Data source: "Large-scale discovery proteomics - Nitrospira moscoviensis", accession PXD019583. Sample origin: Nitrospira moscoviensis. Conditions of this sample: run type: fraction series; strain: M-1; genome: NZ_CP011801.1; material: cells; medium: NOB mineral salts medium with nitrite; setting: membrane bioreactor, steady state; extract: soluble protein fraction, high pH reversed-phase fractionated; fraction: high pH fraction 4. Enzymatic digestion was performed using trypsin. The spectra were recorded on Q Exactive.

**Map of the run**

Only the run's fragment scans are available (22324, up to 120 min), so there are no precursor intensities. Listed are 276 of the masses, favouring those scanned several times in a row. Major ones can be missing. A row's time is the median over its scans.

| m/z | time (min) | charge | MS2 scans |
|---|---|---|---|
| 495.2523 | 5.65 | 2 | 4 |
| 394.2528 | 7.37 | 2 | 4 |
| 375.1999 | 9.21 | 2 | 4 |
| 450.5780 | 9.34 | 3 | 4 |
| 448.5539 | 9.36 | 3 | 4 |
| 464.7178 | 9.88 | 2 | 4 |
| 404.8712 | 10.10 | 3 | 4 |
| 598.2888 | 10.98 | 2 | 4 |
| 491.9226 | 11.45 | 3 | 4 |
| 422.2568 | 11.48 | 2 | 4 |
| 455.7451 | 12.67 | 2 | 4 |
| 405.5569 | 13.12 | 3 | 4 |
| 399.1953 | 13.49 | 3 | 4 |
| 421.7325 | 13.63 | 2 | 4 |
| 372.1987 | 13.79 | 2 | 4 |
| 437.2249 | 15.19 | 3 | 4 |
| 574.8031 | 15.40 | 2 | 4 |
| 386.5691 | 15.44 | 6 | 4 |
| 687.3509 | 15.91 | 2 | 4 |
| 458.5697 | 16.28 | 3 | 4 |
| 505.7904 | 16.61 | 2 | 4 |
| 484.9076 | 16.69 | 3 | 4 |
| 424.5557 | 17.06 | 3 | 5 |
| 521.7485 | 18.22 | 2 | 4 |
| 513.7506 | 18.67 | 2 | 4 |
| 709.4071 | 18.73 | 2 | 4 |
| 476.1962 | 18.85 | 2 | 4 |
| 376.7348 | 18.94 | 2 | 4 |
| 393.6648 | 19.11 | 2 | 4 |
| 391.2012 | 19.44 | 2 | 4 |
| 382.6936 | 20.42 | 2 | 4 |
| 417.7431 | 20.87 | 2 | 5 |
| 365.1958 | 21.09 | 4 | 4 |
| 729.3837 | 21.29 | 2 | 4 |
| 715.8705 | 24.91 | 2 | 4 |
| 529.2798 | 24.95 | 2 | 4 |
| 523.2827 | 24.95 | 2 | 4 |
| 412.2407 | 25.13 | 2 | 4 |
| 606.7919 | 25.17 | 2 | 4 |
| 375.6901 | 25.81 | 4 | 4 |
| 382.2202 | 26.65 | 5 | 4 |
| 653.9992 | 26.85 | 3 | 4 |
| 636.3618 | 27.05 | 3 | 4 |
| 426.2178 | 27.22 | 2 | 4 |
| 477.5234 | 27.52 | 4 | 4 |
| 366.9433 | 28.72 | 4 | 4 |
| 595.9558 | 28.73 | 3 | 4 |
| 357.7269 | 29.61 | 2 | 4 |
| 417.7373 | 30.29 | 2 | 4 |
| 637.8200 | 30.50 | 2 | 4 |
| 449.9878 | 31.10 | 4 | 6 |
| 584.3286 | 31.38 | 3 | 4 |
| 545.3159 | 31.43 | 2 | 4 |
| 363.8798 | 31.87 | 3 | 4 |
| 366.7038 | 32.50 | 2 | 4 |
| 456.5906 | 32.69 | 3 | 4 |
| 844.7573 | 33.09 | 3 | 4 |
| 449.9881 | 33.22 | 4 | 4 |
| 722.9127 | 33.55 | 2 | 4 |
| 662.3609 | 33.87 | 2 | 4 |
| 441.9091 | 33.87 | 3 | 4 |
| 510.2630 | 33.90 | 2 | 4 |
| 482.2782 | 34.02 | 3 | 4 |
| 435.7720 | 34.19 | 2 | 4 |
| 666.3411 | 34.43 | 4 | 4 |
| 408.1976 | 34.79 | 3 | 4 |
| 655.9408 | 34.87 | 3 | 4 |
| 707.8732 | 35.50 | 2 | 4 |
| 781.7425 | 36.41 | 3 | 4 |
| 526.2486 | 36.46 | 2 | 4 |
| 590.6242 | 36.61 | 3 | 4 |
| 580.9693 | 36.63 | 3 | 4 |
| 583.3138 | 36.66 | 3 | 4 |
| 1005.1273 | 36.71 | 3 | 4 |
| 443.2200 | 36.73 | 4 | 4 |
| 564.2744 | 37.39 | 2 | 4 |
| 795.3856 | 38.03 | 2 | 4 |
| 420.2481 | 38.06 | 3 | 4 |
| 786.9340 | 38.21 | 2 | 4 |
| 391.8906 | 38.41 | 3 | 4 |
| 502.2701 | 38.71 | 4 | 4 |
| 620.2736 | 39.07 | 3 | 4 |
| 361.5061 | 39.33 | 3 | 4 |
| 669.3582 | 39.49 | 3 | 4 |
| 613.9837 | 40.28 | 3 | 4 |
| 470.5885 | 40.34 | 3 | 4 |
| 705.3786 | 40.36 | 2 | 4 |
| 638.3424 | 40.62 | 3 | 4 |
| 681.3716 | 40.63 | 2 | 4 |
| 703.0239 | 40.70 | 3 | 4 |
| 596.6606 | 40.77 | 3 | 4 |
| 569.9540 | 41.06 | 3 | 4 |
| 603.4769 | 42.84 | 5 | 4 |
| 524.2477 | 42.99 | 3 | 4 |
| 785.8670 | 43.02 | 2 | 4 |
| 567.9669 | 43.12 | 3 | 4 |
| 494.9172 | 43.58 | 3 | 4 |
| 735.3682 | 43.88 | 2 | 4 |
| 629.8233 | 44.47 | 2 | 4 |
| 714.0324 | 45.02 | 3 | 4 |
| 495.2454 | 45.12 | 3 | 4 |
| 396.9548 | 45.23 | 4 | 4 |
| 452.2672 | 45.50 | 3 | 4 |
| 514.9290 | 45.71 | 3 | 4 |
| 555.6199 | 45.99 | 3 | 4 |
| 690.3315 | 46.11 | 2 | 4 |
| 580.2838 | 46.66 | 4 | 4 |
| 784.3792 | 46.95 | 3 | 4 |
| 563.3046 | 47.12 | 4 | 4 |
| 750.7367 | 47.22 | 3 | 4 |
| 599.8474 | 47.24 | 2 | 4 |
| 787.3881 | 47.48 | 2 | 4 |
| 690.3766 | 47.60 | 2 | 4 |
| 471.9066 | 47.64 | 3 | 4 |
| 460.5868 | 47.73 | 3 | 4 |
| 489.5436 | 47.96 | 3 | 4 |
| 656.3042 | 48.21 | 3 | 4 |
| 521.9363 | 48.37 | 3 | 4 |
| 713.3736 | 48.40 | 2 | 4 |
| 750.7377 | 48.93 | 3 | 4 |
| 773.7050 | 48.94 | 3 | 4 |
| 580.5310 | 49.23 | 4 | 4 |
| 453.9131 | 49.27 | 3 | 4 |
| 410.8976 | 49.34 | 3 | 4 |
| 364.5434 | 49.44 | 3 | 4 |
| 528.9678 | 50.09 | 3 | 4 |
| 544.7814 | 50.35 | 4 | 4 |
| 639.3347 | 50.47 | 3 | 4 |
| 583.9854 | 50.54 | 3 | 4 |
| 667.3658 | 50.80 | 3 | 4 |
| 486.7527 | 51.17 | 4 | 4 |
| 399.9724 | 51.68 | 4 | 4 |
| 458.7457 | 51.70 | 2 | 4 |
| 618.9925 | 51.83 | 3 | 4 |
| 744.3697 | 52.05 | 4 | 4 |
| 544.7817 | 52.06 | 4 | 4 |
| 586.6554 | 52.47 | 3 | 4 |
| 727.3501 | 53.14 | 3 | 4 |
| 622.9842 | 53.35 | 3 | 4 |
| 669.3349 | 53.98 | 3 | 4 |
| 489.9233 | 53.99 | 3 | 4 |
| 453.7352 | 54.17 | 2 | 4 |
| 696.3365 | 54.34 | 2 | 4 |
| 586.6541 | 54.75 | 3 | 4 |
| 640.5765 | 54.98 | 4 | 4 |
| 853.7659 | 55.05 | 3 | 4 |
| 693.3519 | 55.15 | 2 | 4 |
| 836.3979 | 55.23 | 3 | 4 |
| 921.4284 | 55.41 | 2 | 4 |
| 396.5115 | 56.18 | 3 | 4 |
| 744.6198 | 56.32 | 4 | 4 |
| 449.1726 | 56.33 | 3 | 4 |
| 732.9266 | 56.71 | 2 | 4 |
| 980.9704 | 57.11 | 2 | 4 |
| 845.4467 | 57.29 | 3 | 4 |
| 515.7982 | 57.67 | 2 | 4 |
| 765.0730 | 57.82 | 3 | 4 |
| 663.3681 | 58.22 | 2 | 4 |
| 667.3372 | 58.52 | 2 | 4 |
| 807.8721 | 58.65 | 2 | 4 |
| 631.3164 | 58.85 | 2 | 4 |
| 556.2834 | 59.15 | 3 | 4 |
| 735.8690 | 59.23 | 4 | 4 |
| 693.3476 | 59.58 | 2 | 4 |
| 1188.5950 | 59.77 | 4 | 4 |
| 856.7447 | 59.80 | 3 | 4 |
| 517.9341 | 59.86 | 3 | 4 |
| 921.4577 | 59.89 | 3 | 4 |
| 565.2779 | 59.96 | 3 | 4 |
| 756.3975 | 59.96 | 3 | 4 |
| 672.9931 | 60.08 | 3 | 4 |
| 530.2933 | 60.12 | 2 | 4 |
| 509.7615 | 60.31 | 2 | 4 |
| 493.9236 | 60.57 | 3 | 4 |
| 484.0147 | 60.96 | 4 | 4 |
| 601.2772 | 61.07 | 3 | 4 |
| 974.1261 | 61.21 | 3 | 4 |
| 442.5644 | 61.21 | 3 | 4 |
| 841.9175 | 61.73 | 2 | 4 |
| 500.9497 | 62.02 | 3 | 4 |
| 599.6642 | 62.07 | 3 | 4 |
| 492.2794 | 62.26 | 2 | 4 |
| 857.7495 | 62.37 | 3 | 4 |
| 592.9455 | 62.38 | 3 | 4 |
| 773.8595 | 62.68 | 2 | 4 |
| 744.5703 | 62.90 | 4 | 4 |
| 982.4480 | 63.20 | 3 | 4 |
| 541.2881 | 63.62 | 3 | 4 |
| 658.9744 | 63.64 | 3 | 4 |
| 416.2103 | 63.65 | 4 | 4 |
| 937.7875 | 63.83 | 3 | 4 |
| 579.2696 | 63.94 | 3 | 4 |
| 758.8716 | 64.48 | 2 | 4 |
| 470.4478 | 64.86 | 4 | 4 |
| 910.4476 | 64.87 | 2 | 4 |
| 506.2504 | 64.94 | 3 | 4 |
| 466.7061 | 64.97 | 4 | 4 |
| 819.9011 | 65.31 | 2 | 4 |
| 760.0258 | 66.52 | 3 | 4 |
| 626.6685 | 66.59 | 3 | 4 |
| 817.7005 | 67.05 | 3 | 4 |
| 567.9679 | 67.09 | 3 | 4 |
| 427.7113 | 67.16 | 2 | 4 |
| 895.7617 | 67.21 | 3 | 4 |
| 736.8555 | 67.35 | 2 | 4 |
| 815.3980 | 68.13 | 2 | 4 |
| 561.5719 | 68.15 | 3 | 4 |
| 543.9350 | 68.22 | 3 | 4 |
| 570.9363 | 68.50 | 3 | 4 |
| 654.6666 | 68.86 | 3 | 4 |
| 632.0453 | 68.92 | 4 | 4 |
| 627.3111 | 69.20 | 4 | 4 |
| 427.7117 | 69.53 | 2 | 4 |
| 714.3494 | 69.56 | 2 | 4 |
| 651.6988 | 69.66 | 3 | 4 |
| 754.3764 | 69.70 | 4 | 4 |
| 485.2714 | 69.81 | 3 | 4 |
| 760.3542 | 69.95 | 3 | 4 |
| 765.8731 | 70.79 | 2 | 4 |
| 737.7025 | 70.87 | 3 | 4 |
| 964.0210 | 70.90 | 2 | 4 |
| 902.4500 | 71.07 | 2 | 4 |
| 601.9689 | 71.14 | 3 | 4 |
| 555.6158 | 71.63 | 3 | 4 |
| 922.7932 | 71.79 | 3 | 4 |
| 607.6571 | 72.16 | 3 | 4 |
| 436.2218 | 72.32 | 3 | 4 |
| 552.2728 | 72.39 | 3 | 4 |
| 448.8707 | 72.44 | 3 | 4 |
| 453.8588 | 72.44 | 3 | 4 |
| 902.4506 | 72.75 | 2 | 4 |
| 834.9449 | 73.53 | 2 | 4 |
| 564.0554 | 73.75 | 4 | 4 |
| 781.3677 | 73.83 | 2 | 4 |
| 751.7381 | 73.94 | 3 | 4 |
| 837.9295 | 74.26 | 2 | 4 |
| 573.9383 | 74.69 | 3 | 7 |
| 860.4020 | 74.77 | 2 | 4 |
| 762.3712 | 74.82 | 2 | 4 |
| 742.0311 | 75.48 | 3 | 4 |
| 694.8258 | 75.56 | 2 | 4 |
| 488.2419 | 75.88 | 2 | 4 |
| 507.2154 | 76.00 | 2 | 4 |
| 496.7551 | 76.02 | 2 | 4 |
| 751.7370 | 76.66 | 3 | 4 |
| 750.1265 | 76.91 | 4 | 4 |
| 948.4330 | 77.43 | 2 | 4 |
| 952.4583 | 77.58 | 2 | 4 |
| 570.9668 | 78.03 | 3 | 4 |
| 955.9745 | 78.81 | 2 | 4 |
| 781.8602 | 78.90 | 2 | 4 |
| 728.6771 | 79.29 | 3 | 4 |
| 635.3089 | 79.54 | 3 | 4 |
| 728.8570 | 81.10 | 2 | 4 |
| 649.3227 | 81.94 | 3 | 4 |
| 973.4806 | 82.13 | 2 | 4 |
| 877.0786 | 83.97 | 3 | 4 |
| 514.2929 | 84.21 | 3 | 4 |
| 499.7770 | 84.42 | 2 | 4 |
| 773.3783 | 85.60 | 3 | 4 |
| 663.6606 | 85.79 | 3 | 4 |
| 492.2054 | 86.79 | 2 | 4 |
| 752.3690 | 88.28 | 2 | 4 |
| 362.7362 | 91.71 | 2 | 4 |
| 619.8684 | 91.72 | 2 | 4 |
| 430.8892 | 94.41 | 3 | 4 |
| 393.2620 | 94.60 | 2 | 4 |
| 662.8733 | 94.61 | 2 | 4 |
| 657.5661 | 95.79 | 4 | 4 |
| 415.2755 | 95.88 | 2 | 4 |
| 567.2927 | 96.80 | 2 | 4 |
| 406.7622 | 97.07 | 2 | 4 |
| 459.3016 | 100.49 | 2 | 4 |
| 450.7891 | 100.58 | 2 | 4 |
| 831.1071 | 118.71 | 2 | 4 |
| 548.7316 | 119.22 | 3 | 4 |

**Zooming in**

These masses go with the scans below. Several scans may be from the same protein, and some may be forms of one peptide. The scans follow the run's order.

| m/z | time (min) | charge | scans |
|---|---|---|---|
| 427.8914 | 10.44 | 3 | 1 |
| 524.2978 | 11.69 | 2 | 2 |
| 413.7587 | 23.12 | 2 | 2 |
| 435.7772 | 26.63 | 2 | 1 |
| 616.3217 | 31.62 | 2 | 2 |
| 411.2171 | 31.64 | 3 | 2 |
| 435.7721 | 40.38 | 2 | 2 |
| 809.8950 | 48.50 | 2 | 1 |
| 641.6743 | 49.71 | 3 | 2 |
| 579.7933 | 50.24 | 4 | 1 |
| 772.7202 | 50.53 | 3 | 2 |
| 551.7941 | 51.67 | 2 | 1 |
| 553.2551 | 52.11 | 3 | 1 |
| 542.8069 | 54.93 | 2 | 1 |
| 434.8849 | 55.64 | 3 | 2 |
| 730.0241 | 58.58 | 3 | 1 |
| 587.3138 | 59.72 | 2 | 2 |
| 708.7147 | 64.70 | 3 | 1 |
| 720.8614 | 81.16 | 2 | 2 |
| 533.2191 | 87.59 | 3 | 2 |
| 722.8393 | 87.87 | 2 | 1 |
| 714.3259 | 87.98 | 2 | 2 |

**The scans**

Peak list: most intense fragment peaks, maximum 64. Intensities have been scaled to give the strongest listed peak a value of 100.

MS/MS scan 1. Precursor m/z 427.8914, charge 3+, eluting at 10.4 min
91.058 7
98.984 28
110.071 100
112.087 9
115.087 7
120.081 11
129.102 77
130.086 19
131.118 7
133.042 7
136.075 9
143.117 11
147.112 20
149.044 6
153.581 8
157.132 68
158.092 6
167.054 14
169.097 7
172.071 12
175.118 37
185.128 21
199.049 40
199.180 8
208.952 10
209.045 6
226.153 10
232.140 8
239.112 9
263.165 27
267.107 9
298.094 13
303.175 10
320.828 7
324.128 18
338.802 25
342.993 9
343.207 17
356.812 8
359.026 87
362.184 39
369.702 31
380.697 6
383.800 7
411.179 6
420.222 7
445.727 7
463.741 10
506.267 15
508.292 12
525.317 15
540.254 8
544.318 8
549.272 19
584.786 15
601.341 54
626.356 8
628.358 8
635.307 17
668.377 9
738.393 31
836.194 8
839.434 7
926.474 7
Fragment assignments: 110.07: imm. H, 112.09: imm. R-17, 157.13: a2, 158.09: y1-17, 175.12: y1, 185.13: b2, 232.14: y2, 303.18: y3, 369.70: y7^2+, 420.22: y8^2+, 463.74: y9^2+, 544.32: y5, 549.27: y11^2+, 584.79: y12^2+, 601.34: y6, 738.39: y7, 839.43: y8, 926.47: y9
Best hit: IAGNSTHGQLAGR
Match confidence: confident
Close rivals: -
Source protein: YhdP central domain-containing protein (NITMOv2_3250, A0A0K2GFA7)

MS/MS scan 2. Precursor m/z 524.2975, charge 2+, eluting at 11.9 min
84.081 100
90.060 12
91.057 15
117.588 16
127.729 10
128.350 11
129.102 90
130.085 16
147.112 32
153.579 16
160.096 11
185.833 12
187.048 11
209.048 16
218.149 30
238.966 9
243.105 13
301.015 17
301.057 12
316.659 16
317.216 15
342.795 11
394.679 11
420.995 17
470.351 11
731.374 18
Fragment assignments: 84.08: imm. K-17, 129.10: y1-18, 130.09: y1-17, 147.11: y1, 218.15: y2, 316.66: b6^2+, 317.22: y3, 731.37: b7
Best hit: KGGFNQVVAK
Match confidence: probable
Close rivals: -
Source protein: Putative NADH-quinone oxidoreductase, subunit G (NITMOv2_0163, A0A0K2G6N0)

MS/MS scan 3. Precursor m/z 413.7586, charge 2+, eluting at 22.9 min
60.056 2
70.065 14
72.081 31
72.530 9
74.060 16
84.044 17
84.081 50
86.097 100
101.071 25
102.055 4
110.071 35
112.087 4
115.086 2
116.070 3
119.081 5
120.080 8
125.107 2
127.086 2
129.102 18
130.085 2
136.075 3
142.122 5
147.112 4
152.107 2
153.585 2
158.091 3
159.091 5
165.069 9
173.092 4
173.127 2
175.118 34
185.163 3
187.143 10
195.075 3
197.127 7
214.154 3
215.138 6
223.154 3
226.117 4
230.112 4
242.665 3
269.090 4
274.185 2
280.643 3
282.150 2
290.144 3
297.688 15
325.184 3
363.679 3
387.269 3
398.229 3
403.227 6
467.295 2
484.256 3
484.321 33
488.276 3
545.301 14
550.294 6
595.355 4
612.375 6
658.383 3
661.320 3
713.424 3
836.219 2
Fragment assignments: 70.07: imm. P, 72.08: imm. V, 74.06: imm. T, 84.04: imm. Q-17, 86.10: imm. L/I, 101.07: imm. Q, 112.09: imm. R-17, 158.09: y1-17, 175.12: y1, 187.14: a2, 197.13: b2-18, 215.14: b2, 226.12: int(QP), 230.11: int(TQ), 242.67: y4^2+, 274.19: y2, 325.18: b3-18, 387.27: y3, 467.30: y4-17, 484.32: y4, 595.36: y5-17, 612.38: y5, 713.42: y6
Best hit: LTQPLVR
Match confidence: confident
Close rivals: -
Source protein: Putative NADH-quinone oxidoreductase, subunit G (NITMOv2_0163, A0A0K2G6N0)

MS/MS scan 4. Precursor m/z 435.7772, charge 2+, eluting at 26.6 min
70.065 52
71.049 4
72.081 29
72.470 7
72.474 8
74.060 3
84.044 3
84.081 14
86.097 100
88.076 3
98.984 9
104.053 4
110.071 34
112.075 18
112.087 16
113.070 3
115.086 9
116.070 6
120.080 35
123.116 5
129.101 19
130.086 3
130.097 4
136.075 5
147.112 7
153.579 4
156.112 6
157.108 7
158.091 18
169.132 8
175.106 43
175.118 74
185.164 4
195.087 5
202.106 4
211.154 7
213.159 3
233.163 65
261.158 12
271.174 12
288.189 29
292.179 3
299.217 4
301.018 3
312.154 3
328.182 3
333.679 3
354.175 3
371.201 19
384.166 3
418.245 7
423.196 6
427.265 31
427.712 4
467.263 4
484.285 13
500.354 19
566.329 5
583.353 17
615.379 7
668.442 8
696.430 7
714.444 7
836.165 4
Fragment assignments: 72.08: imm. V, 86.10: imm. L/I, 112.09: imm. R-17, 157.11: y1-18, 158.09: y1-17, 175.12: y1, 185.16: int(LV-28), 213.16: int(LV), 271.17: y2-17, 292.18: b5^2+, 328.18: int(VDL), 354.18: b3-17, 371.20: b3, 427.27: precursor-17^2+, 467.26: b4-17, 484.29: b4, 500.35: y4, 566.33: b5-17, 583.35: b5, 615.38: y5, 668.44: a6, 696.43: b6, 714.44: y6
Best hit: RVDLVLR
Match confidence: confident
Close rivals: -
Source protein: YhdP central domain-containing protein (NITMOv2_3250, A0A0K2GFA7)

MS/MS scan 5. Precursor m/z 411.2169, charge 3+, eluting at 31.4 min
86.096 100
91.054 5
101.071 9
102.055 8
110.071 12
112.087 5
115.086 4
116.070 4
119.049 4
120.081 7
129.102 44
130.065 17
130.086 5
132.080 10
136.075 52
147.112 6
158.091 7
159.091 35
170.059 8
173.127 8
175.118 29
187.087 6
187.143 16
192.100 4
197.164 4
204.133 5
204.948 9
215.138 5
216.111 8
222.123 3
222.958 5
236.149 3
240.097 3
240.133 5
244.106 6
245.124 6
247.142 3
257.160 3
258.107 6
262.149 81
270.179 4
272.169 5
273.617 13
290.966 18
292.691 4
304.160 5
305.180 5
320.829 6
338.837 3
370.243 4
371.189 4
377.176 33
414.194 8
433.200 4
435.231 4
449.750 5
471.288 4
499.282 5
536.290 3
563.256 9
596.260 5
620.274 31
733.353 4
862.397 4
Fragment assignments: 86.10: imm. L/I, 101.07: imm. Q, 102.06: imm. E, 112.09: imm. R-17, 158.09: y1-17, 159.09: imm. W, 175.12: y1, 216.11: int(GW-28), 240.10: int(QE-18), 244.11: int(GW), 245.12: y2-17, 257.16: int(KQ), 258.11: int(QE), 262.15: y2, 273.62: y4-17^2+, 370.24: b3, 371.19: int(QEL), 377.18: y3, 471.29: a4, 499.28: b4, 563.26: y4, 620.27: y5, 733.35: y6, 862.40: y7
Best hit: IKQELGWDSR
Match confidence: confident
Close rivals: -
Source protein: Putative UDP-glucose 4-epimerase (NITMOv2_4165, A0A0K2GHX0)

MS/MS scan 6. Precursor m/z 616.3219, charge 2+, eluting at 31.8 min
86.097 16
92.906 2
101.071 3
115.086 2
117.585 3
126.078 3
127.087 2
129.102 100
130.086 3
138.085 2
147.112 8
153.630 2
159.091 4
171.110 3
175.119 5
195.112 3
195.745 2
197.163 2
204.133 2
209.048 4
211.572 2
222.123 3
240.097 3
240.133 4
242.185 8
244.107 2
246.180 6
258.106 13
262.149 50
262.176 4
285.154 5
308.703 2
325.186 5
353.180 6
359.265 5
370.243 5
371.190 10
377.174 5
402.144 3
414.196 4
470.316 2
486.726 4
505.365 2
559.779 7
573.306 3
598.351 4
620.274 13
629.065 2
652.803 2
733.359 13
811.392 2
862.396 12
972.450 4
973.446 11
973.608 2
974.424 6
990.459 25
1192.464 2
The same neutral mass as scan 5, at another charge and at about the same time. The peaks in common include that scan's b3, y1, y2, y3, y5, y6 and y7.
Fragment assignments: 86.10: imm. L/I, 101.07: imm. Q, 159.09: imm. W, 171.11: int(LG), 175.12: y1, 240.10: int(QE-18), 242.19: b2, 244.11: int(GW), 258.11: int(QE), 262.15: y2, 353.18: int(QEL-18), 370.24: b3, 371.19: int(QEL), 377.17: y3, 486.73: y8-18^2+, 559.78: y9^2+, 620.27: y5, 733.36: y6, 862.40: y7, 972.45: y8-18, 990.46: y8
Best hit: IKQELGWDSR
Match confidence: confident
Close rivals: -
Source protein: Putative UDP-glucose 4-epimerase (NITMOv2_4165, A0A0K2GHX0)

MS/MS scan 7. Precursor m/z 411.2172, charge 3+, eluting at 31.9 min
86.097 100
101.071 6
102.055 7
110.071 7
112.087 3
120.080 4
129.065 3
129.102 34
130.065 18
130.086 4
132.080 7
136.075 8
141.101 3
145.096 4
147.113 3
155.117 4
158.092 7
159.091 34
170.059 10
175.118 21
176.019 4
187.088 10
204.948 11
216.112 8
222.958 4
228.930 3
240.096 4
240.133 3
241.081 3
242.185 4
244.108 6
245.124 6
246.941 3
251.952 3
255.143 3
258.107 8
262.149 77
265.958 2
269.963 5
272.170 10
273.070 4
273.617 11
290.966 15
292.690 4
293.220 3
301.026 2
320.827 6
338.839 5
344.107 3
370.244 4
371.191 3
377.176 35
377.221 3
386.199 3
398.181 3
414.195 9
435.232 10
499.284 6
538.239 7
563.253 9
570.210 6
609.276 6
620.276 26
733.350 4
The same neutral mass as scan 6, at another charge and at about the same time. Recurring here: scan 6's b2, b3, y1, y2, y3 and y5.
Fragment assignments: 86.10: imm. L/I, 101.07: imm. Q, 102.06: imm. E, 112.09: imm. R-17, 158.09: y1-17, 159.09: imm. W, 175.12: y1, 216.11: int(GW-28), 240.10: int(QE-18), 242.19: b2, 244.11: int(GW), 245.12: y2-17, 258.11: int(QE), 262.15: y2, 273.62: y4-17^2+, 370.24: b3, 371.19: int(QEL), 377.18: y3, 386.20: int(KQE), 499.28: b4, 563.25: y4, 620.28: y5
Best hit: IKQELGWDSR
Match confidence: confident
Close rivals: -
Source protein: Putative UDP-glucose 4-epimerase (NITMOv2_4165, A0A0K2GHX0)

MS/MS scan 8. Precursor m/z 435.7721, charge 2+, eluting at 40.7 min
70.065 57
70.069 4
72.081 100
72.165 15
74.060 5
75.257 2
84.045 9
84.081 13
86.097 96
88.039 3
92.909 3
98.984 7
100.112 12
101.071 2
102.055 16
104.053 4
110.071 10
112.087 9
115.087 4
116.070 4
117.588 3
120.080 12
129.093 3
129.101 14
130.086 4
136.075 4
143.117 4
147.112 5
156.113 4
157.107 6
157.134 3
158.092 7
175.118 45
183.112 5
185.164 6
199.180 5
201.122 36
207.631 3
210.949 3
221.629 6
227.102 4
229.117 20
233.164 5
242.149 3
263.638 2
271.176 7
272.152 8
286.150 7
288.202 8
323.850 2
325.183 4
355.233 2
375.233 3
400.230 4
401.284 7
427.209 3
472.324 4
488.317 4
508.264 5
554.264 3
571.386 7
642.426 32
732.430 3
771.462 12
Fragment assignments: 72.08: imm. V, 84.05: imm. E-18, 86.10: imm. L/I, 102.06: imm. E, 112.09: imm. R-17, 157.11: y1-18, 158.09: y1-17, 175.12: y1, 201.12: a2, 229.12: b2, 242.15: int(AGL), 271.18: y2-17, 288.20: y2, 355.23: int(AGLL), 401.28: y3, 571.39: y5, 642.43: y6, 771.46: y7
Best hit: VEAGLLIR
Match confidence: confident
Close rivals: -
Source protein: YhdP central domain-containing protein (NITMOv2_3250, A0A0K2GFA7)

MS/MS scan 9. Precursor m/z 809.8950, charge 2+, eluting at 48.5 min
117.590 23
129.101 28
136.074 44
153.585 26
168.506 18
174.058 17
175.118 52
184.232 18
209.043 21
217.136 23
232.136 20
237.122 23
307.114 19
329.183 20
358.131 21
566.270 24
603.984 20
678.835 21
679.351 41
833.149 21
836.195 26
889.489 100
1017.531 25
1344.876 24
Fragment assignments: 136.07: imm. Y, 175.12: y1, 217.14: a2, 232.14: y2, 358.13: int(NNE), 566.27: y5, 678.84: y12-18^2+, 679.35: y6, 889.49: y8, 1017.53: y9
Best hit: MLNNEQPIIYGNGR
Match confidence: probable
Close rivals: -
Source protein: Putative UDP-glucose 4-epimerase (NITMOv2_4165, A0A0K2GHX0)

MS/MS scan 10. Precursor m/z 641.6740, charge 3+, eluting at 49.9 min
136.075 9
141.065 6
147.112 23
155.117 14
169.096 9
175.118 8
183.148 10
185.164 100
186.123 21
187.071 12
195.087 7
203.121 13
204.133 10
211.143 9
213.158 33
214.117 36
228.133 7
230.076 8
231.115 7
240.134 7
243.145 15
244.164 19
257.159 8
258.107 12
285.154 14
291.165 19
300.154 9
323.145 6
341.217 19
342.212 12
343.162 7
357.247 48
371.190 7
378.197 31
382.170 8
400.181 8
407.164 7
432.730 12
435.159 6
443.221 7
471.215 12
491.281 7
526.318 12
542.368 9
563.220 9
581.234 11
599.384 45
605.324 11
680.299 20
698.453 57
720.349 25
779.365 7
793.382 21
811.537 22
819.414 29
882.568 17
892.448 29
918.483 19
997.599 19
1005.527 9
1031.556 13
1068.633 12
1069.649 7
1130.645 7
Fragment assignments: 147.11: y1, 185.16: a2, 186.12: y2-18, 204.13: y2, 213.16: b2, 291.17: y3, 323.15: int(GHQ), 341.22: int(QVI), 343.16: int(DNL), 378.20: y4, 491.28: y5, 605.32: y6, 720.35: y7, 793.38: b7, 819.41: y8, 892.45: b8, 918.48: y9, 1005.53: b9, 1130.65: y11
Best hit: LVEEGHQVIVVDNLSSGK
Match confidence: confident
Close rivals: -
Source protein: Putative UDP-glucose 4-epimerase (NITMOv2_4165, A0A0K2GHX0)

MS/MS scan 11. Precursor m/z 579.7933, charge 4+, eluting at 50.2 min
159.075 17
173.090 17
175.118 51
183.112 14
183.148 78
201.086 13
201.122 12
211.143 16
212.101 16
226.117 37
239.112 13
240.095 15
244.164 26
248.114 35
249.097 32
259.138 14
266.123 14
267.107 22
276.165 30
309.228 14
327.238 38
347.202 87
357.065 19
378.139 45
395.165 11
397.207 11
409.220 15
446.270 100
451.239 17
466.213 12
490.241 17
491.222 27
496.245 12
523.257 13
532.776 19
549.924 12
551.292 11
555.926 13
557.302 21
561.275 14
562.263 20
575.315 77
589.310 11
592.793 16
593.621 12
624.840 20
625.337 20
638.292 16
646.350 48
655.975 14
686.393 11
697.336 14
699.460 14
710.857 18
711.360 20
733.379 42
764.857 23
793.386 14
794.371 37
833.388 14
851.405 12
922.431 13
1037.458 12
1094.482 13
Fragment assignments: 159.08: int(SA), 173.09: int(AT), 175.12: y1, 201.09: int(AE), 211.14: b2-17, 226.12: int(PQ), 259.14: y2-17, 276.17: y2, 309.23: b3-18, 327.24: b3, 347.20: y3, 446.27: y4, 451.24: b8^2+, 532.78: b9^2+, 557.30: y5-18, 575.32: y5, 589.31: b10^2+, 624.84: b11^2+, 625.34: b11^2+ M+1, 646.35: y6, 710.86: b13^2+, 711.36: b13^2+ M+1, 733.38: y7
Best hit: KVVPQPDHYLAN[Deamidated]GYSAEVATR
Match confidence: probable
Close rivals: -
Source protein: Putative NADH-quinone oxidoreductase, subunit G (NITMOv2_0163, A0A0K2G6N0)

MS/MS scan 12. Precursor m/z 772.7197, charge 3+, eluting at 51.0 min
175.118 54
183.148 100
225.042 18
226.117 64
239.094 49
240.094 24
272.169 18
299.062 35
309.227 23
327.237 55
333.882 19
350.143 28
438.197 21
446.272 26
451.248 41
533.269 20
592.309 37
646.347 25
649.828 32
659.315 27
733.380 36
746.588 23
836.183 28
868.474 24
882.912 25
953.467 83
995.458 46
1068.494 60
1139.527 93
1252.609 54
The same neutral mass as scan 11, at another charge. Shared peaks include scan 11's b3, b8^2+, y1, y4, y6 and y7.
Fragment assignments: 175.12: y1, 226.12: int(PQ), 309.23: b3-18, 327.24: b3, 350.14: int(PDH), 438.20: int(PQPD), 446.27: y4, 451.25: b8^2+, 646.35: y6, 733.38: y7, 882.91: y16^2+, 953.47: y9, 995.46: y18^2+, 1068.49: y10, 1139.53: y11, 1252.61: y12
Best hit: KVVPQPDHYLAN[Deamidated]GYSAEVATR
Match confidence: confident
Close rivals: -
Source protein: Putative NADH-quinone oxidoreductase, subunit G (NITMOv2_0163, A0A0K2G6N0)

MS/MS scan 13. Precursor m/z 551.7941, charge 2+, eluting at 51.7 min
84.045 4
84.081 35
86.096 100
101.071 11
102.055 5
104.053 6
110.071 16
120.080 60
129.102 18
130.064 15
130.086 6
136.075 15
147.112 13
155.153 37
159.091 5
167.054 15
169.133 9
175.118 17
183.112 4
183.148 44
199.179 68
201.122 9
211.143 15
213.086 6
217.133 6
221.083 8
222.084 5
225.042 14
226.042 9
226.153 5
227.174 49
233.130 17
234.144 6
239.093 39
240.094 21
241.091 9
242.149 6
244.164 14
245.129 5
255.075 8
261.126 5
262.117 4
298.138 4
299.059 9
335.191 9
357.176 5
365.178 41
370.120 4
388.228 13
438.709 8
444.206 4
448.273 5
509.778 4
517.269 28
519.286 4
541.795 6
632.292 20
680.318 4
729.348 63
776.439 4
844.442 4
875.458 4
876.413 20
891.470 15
Fragment assignments: 84.05: imm. E-18, 86.10: imm. L/I, 102.06: imm. E, 120.08: imm. F, 175.12: y1, 199.18: a2, 213.09: int(PD), 227.17: b2, 365.18: y7^2+, 388.23: y4, 438.71: y8^2+, 517.27: y5, 632.29: y6, 729.35: y7, 876.41: y8
Best hit: LLFPDEAAAR
Match confidence: confident
Close rivals: -
Source protein: protein-glutamate O-methyltransferase (NITMOv2_3903, A0A0K2GH53)

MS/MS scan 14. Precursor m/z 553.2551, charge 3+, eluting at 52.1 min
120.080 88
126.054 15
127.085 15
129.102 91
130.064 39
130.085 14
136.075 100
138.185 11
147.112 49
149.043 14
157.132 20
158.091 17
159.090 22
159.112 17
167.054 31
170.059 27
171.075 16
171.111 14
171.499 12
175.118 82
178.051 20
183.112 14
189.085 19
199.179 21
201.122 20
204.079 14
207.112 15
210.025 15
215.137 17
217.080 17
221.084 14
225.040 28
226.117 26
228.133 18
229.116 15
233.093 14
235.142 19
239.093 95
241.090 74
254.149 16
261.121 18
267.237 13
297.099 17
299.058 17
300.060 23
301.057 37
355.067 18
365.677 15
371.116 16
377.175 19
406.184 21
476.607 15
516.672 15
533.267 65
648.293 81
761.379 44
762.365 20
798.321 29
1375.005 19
Fragment assignments: 158.09: y1-17, 159.09: imm. W, 175.12: y1, 189.09: a2, 217.08: b2, 377.18: y3, 533.27: y5, 648.29: y6, 761.38: y7, 798.32: b7
Best hit: SESGHWNVLDGVSDR
Match confidence: confident
Close rivals: -
Source protein: YhdP central domain-containing protein (NITMOv2_3250, A0A0K2GFA7)

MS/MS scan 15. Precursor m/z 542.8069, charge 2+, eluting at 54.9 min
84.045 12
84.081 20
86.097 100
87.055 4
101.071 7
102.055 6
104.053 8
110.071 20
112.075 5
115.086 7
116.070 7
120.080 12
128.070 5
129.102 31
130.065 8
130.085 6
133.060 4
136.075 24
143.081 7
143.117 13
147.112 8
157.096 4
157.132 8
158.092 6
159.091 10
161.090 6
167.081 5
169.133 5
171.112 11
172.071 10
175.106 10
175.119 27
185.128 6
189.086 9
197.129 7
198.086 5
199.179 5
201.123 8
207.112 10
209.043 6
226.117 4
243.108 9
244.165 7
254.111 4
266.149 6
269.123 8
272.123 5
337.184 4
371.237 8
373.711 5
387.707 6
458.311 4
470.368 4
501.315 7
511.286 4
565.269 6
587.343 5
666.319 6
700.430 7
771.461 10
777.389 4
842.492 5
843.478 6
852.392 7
Fragment assignments: 84.05: imm. E-18, 86.10: imm. L/I, 87.06: imm. N, 102.06: imm. E, 158.09: y1-17, 172.07: b2, 175.12: y1, 243.11: b3, 458.31: y4, 587.34: y5, 700.43: y6, 771.46: y7
Best hit: GNAAALELLGR
Match confidence: confident
Close rivals: -
Source protein: Protein NO VEIN C-terminal domain-containing protein (NITMOv2_2043, A0A0K2GBY8)

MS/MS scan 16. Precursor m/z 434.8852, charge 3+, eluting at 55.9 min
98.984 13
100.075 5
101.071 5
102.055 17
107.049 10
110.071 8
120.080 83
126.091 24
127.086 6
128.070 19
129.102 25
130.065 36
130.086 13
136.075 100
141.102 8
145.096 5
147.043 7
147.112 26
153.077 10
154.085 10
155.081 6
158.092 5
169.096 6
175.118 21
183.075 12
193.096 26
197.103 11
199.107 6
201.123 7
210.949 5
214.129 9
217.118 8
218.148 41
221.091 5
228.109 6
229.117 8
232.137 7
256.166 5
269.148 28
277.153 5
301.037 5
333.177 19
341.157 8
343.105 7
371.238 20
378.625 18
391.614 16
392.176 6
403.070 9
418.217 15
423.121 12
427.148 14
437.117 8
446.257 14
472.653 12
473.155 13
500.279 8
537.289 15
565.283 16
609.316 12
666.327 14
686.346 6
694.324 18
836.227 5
Fragment assignments: 102.06: imm. E, 120.08: imm. F, 129.10: y1-18, 130.09: y1-17, 136.08: imm. Y, 147.11: y1, 197.10: b2-17, 201.12: y2-17, 214.13: b2, 218.15: y2, 229.12: int(LD), 277.15: int(YL), 333.18: y3, 392.18: int(YLD), 418.22: b4, 446.26: y4, 537.29: a5, 565.28: b5, 609.32: y5, 666.33: a6, 694.32: b6
Best hit: GRFGFEYLDAK
Match confidence: confident
Close rivals: -
Source protein: Putative NADH-quinone oxidoreductase, subunit G (NITMOv2_0163, A0A0K2G6N0)

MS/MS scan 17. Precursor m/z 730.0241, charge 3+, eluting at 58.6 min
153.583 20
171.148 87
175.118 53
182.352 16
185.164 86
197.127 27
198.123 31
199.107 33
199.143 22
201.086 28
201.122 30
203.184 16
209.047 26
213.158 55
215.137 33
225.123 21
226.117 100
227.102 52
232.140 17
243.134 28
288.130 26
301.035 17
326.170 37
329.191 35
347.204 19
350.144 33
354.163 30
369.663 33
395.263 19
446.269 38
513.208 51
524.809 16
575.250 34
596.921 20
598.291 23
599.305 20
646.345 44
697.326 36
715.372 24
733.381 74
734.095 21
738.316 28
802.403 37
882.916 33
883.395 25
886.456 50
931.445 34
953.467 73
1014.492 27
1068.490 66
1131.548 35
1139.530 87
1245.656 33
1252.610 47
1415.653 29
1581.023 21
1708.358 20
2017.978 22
Against scan 12, the neutral mass is about 128.09 Da lighter. Shared peaks include that scan's y4, y6, y7, y9, y10, y11, y12 and y16^2+.
Fragment assignments: 171.15: a2, 175.12: y1, 199.14: b2, 329.19: y3-18, 347.20: y3, 350.14: int(PDH), 446.27: y4, 513.21: int(PDHY), 575.25: int(PQPDH), 646.35: y6, 697.33: int(PDHYLA), 715.37: y7-18, 733.38: y7, 738.32: int(PQPDHY), 882.92: y16^2+, 953.47: y9, 1068.49: y10, 1139.53: y11, 1252.61: y12, 1415.65: y13
Best hit: VVPQPDHYLAN[Deamidated]GYSAEVATR
Match confidence: confident
Close rivals: -
Source protein: Putative NADH-quinone oxidoreductase, subunit G (NITMOv2_0163, A0A0K2G6N0)

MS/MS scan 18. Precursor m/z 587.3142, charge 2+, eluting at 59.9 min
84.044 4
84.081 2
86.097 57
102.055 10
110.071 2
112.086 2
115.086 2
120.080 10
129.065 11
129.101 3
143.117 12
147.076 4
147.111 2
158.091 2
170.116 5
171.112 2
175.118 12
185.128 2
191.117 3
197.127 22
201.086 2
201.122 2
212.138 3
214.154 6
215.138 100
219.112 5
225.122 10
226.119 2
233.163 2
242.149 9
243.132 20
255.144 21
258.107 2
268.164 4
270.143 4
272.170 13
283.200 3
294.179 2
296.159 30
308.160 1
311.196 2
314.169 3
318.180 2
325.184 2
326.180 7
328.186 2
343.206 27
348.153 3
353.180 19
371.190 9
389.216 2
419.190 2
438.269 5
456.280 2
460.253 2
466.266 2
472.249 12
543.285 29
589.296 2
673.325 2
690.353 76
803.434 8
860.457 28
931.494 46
Fragment assignments: 84.04: imm. E-18, 86.10: imm. L/I, 102.06: a1, 112.09: imm. R-17, 120.08: imm. F, 129.07: int(AG), 143.12: int(GI-28), 158.09: y1-17, 171.11: int(GI), 175.12: y1, 185.13: int(IA), 191.12: int(FA-28), 201.09: int(AE), 215.14: a2, 219.11: int(FA), 225.12: b2-18, 242.15: int(IAG), 243.13: b2, 255.14: y2-17, 272.17: y2, 296.16: b3-18, 314.17: b3, 318.18: int(GIF), 326.18: y3-17, 343.21: y3, 348.15: int(FAE), 353.18: b4-18, 371.19: b4, 389.22: int(AGIF), 419.19: int(FAEA), 466.27: b5-18, 472.25: y4, 543.29: y5, 673.33: y6-17, 690.35: y6, 803.43: y7, 860.46: y8, 931.49: y9
Best hit: EIAGIFAEAPR
Match confidence: confident
Close rivals: -
Source protein: Putative NADH-quinone oxidoreductase, subunit G (NITMOv2_0163, A0A0K2G6N0)

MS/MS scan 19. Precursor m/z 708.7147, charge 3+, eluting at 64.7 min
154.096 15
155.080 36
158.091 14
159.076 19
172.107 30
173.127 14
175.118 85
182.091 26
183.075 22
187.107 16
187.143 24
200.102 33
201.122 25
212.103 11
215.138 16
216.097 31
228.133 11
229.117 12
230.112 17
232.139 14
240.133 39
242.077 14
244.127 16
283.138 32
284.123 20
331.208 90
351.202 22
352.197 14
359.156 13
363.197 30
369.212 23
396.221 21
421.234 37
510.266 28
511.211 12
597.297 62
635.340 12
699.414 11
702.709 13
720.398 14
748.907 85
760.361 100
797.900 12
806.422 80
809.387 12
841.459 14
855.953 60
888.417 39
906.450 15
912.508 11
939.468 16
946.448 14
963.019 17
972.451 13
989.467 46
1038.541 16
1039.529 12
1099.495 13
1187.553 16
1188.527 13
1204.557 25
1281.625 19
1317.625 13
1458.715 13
Fragment assignments: 158.09: y1-17, 172.11: a2, 173.13: int(VT-28), 175.12: y1, 182.09: b2-18, 183.08: b2-17, 187.14: int(TI-28), 200.10: b2, 201.12: int(VT), 215.14: int(TI), 228.13: int(GAV), 283.14: b3-18, 284.12: b3-17, 331.21: y3, 396.22: b4-18, 421.23: y8^2+, 635.34: y12^2+, 702.71: precursor-18^3+, 720.40: y14^2+, 748.91: y15^2+, 806.42: y16^2+, 841.46: y8, 855.95: y17^2+, 939.47: b10-17, 963.02: y19^2+
Best hit: QATIVN[Deamidated]GAVTIVDAARPDGVR
Match confidence: confident
Close rivals: -
Source protein: YhdP central domain-containing protein (NITMOv2_3250, A0A0K2GFA7)

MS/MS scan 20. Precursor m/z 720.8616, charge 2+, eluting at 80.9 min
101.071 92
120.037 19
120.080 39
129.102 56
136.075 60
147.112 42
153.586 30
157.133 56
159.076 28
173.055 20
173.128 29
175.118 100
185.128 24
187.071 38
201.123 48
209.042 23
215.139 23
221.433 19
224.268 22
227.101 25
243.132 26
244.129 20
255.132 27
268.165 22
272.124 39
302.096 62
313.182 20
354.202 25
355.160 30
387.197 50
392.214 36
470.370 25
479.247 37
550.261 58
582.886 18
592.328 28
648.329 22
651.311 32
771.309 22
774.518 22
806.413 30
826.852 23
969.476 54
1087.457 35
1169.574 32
Fragment assignments: 129.10: y1-18, 136.08: imm. Y, 147.11: y1, 173.06: b2, 244.13: a3, 272.12: b3, 392.21: y4, 479.25: y5, 592.33: y6, 806.41: y8, 969.48: y9
Best hit: DGVSLYDVISSTGK
Match confidence: confident
Close rivals: -
Source protein: Putative NADH-quinone oxidoreductase, subunit G (NITMOv2_0163, A0A0K2G6N0)

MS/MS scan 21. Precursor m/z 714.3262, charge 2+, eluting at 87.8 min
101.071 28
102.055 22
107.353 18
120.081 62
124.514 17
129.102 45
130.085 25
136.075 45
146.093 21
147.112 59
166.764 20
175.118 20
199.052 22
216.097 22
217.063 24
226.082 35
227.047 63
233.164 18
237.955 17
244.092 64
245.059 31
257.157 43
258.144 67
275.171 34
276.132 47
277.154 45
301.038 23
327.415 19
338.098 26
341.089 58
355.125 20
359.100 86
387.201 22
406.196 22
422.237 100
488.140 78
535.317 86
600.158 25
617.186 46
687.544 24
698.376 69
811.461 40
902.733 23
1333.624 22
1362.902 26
Fragment assignments: 101.07: imm. Q, 102.06: imm. E, 120.08: imm. F, 129.10: y1-18, 130.09: y1-17, 136.08: imm. Y, 147.11: y1, 216.10: int(TN), 217.06: a2, 226.08: int(NE-18), 227.05: b2-18, 244.09: int(NE), 245.06: b2, 257.16: y2-18, 258.14: y2-17, 275.17: y2, 276.13: int(FQ), 277.15: int(LY), 341.09: b3-18, 359.10: b3, 406.20: int(ELY), 422.24: y3, 488.14: b4, 535.32: y4, 600.16: b5-17, 617.19: b5, 698.38: y5, 811.46: y6
Best hit: C[Pyro-carbamidomethyl]TNEELYLFQK
Match confidence: likely
Close rivals: -
Source protein: Putative NADH-quinone oxidoreductase, subunit G (NITMOv2_0163, A0A0K2G6N0), if the peptide is right

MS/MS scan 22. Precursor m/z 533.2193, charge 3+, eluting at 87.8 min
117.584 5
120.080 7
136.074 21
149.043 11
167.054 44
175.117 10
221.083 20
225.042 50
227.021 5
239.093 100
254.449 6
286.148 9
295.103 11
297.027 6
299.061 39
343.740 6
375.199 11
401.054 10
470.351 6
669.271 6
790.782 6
Fragment assignments: nothing assigned
Best hit: unknown

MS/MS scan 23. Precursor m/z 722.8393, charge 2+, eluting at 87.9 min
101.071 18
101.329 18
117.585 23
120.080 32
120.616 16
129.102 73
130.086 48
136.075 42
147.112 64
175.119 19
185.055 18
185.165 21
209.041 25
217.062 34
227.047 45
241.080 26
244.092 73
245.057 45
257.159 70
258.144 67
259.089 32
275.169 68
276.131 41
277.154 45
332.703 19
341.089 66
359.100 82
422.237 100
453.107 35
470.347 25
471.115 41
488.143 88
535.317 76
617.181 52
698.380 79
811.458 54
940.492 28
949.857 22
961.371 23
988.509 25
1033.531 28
Fragment assignments: 101.07: imm. Q, 120.08: imm. F, 129.10: y1-18, 130.09: y1-17, 136.08: imm. Y, 147.11: y1, 241.08: int(EE-18), 244.09: int(NE), 257.16: y2-18, 258.14: y2-17, 259.09: int(EE), 275.17: y2, 276.13: int(FQ), 277.15: int(LY), 359.10: b3-17, 422.24: y3, 488.14: b4-17, 535.32: y4, 617.18: b5-17, 698.38: y5, 811.46: y6, 940.49: y7
Best hit: C[Carbamidomethyl]TNEELYLFQK
Match confidence: confident
Close rivals: -
Source protein: Putative NADH-quinone oxidoreductase, subunit G (NITMOv2_0163, A0A0K2G6N0)

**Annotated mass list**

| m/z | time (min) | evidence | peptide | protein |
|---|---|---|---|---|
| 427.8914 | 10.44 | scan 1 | IAGNSTHGQLAGR | YhdP central domain-containing protein (A0A0K2GFA7) |
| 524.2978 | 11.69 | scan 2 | KGGFNQVVAK | Putative NADH-quinone oxidoreductase, subunit G (A0A0K2G6N0) |
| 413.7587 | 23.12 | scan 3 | LTQPLVR | Putative NADH-quinone oxidoreductase, subunit G (A0A0K2G6N0) |
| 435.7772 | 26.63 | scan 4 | RVDLVLR | YhdP central domain-containing protein (A0A0K2GFA7) |
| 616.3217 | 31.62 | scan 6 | IKQELGWDSR | Putative UDP-glucose 4-epimerase (A0A0K2GHX0) |
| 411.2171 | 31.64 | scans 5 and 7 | IKQELGWDSR | Putative UDP-glucose 4-epimerase (A0A0K2GHX0) |
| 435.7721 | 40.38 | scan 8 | VEAGLLIR | YhdP central domain-containing protein (A0A0K2GFA7) |
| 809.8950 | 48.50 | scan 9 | MLNNEQPIIYGNGR | Putative UDP-glucose 4-epimerase (A0A0K2GHX0) |
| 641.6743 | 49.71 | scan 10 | LVEEGHQVIVVDNLSSGK | Putative UDP-glucose 4-epimerase (A0A0K2GHX0) |
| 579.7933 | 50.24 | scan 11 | KVVPQPDHYLAN[Deamidated]GYSAEVATR | Putative NADH-quinone oxidoreductase, subunit G (A0A0K2G6N0) |
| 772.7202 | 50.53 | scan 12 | KVVPQPDHYLAN[Deamidated]GYSAEVATR | Putative NADH-quinone oxidoreductase, subunit G (A0A0K2G6N0) |
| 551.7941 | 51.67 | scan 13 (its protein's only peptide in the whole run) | LLFPDEAAAR | protein-glutamate O-methyltransferase (A0A0K2GH53) (rests on one peptide) |
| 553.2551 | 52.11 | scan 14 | SESGHWNVLDGVSDR | YhdP central domain-containing protein (A0A0K2GFA7) |
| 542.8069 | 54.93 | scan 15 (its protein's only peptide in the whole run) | GNAAALELLGR | Protein NO VEIN C-terminal domain-containing protein (A0A0K2GBY8) (rests on one peptide) |
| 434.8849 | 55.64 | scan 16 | GRFGFEYLDAK | Putative NADH-quinone oxidoreductase, subunit G (A0A0K2G6N0) |
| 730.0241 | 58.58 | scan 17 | VVPQPDHYLAN[Deamidated]GYSAEVATR | Putative NADH-quinone oxidoreductase, subunit G (A0A0K2G6N0) |
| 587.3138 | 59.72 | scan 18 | EIAGIFAEAPR | Putative NADH-quinone oxidoreductase, subunit G (A0A0K2G6N0) |
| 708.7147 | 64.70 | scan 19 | QATIVN[Deamidated]GAVTIVDAARPDGVR | YhdP central domain-containing protein (A0A0K2GFA7) |
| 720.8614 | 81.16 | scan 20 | DGVSLYDVISSTGK | Putative NADH-quinone oxidoreductase, subunit G (A0A0K2G6N0) |
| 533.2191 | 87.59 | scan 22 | unlabelled | - |
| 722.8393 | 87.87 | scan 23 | C[Carbamidomethyl]TNEELYLFQK | Putative NADH-quinone oxidoreductase, subunit G (A0A0K2G6N0) |
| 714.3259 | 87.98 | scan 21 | C[Pyro-carbamidomethyl]TNEELYLFQK (uncertain) | Putative NADH-quinone oxidoreductase, subunit G (A0A0K2G6N0), if the peptide is right |

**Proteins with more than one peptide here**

- Scans 1, 4, 8, 14 and 19: 5 peptides of YhdP central domain-containing protein (NITMOv2_3250, A0A0K2GFA7). These scans cover residues 86-92, 118-132, 151-171, 178-185 and 853-865 of its 1119 residues.
- Scans 2, 3, 11, 12, 16, 17, 18, 20 and 23: 8 peptides of Putative NADH-quinone oxidoreductase, subunit G (NITMOv2_0163, A0A0K2G6N0). These scans cover residues 29-42, 183-192, 283-293, 296-302, 343-353, 512-522 and 752-772 of its 901 residues. Scan 21 may belong here too.
- Scans 5, 6, 7, 9 and 10: 3 peptides of Putative UDP-glucose 4-epimerase (NITMOv2_4165, A0A0K2GHX0). These scans cover residues 20-37, 192-205 and 279-288 of its 307 residues.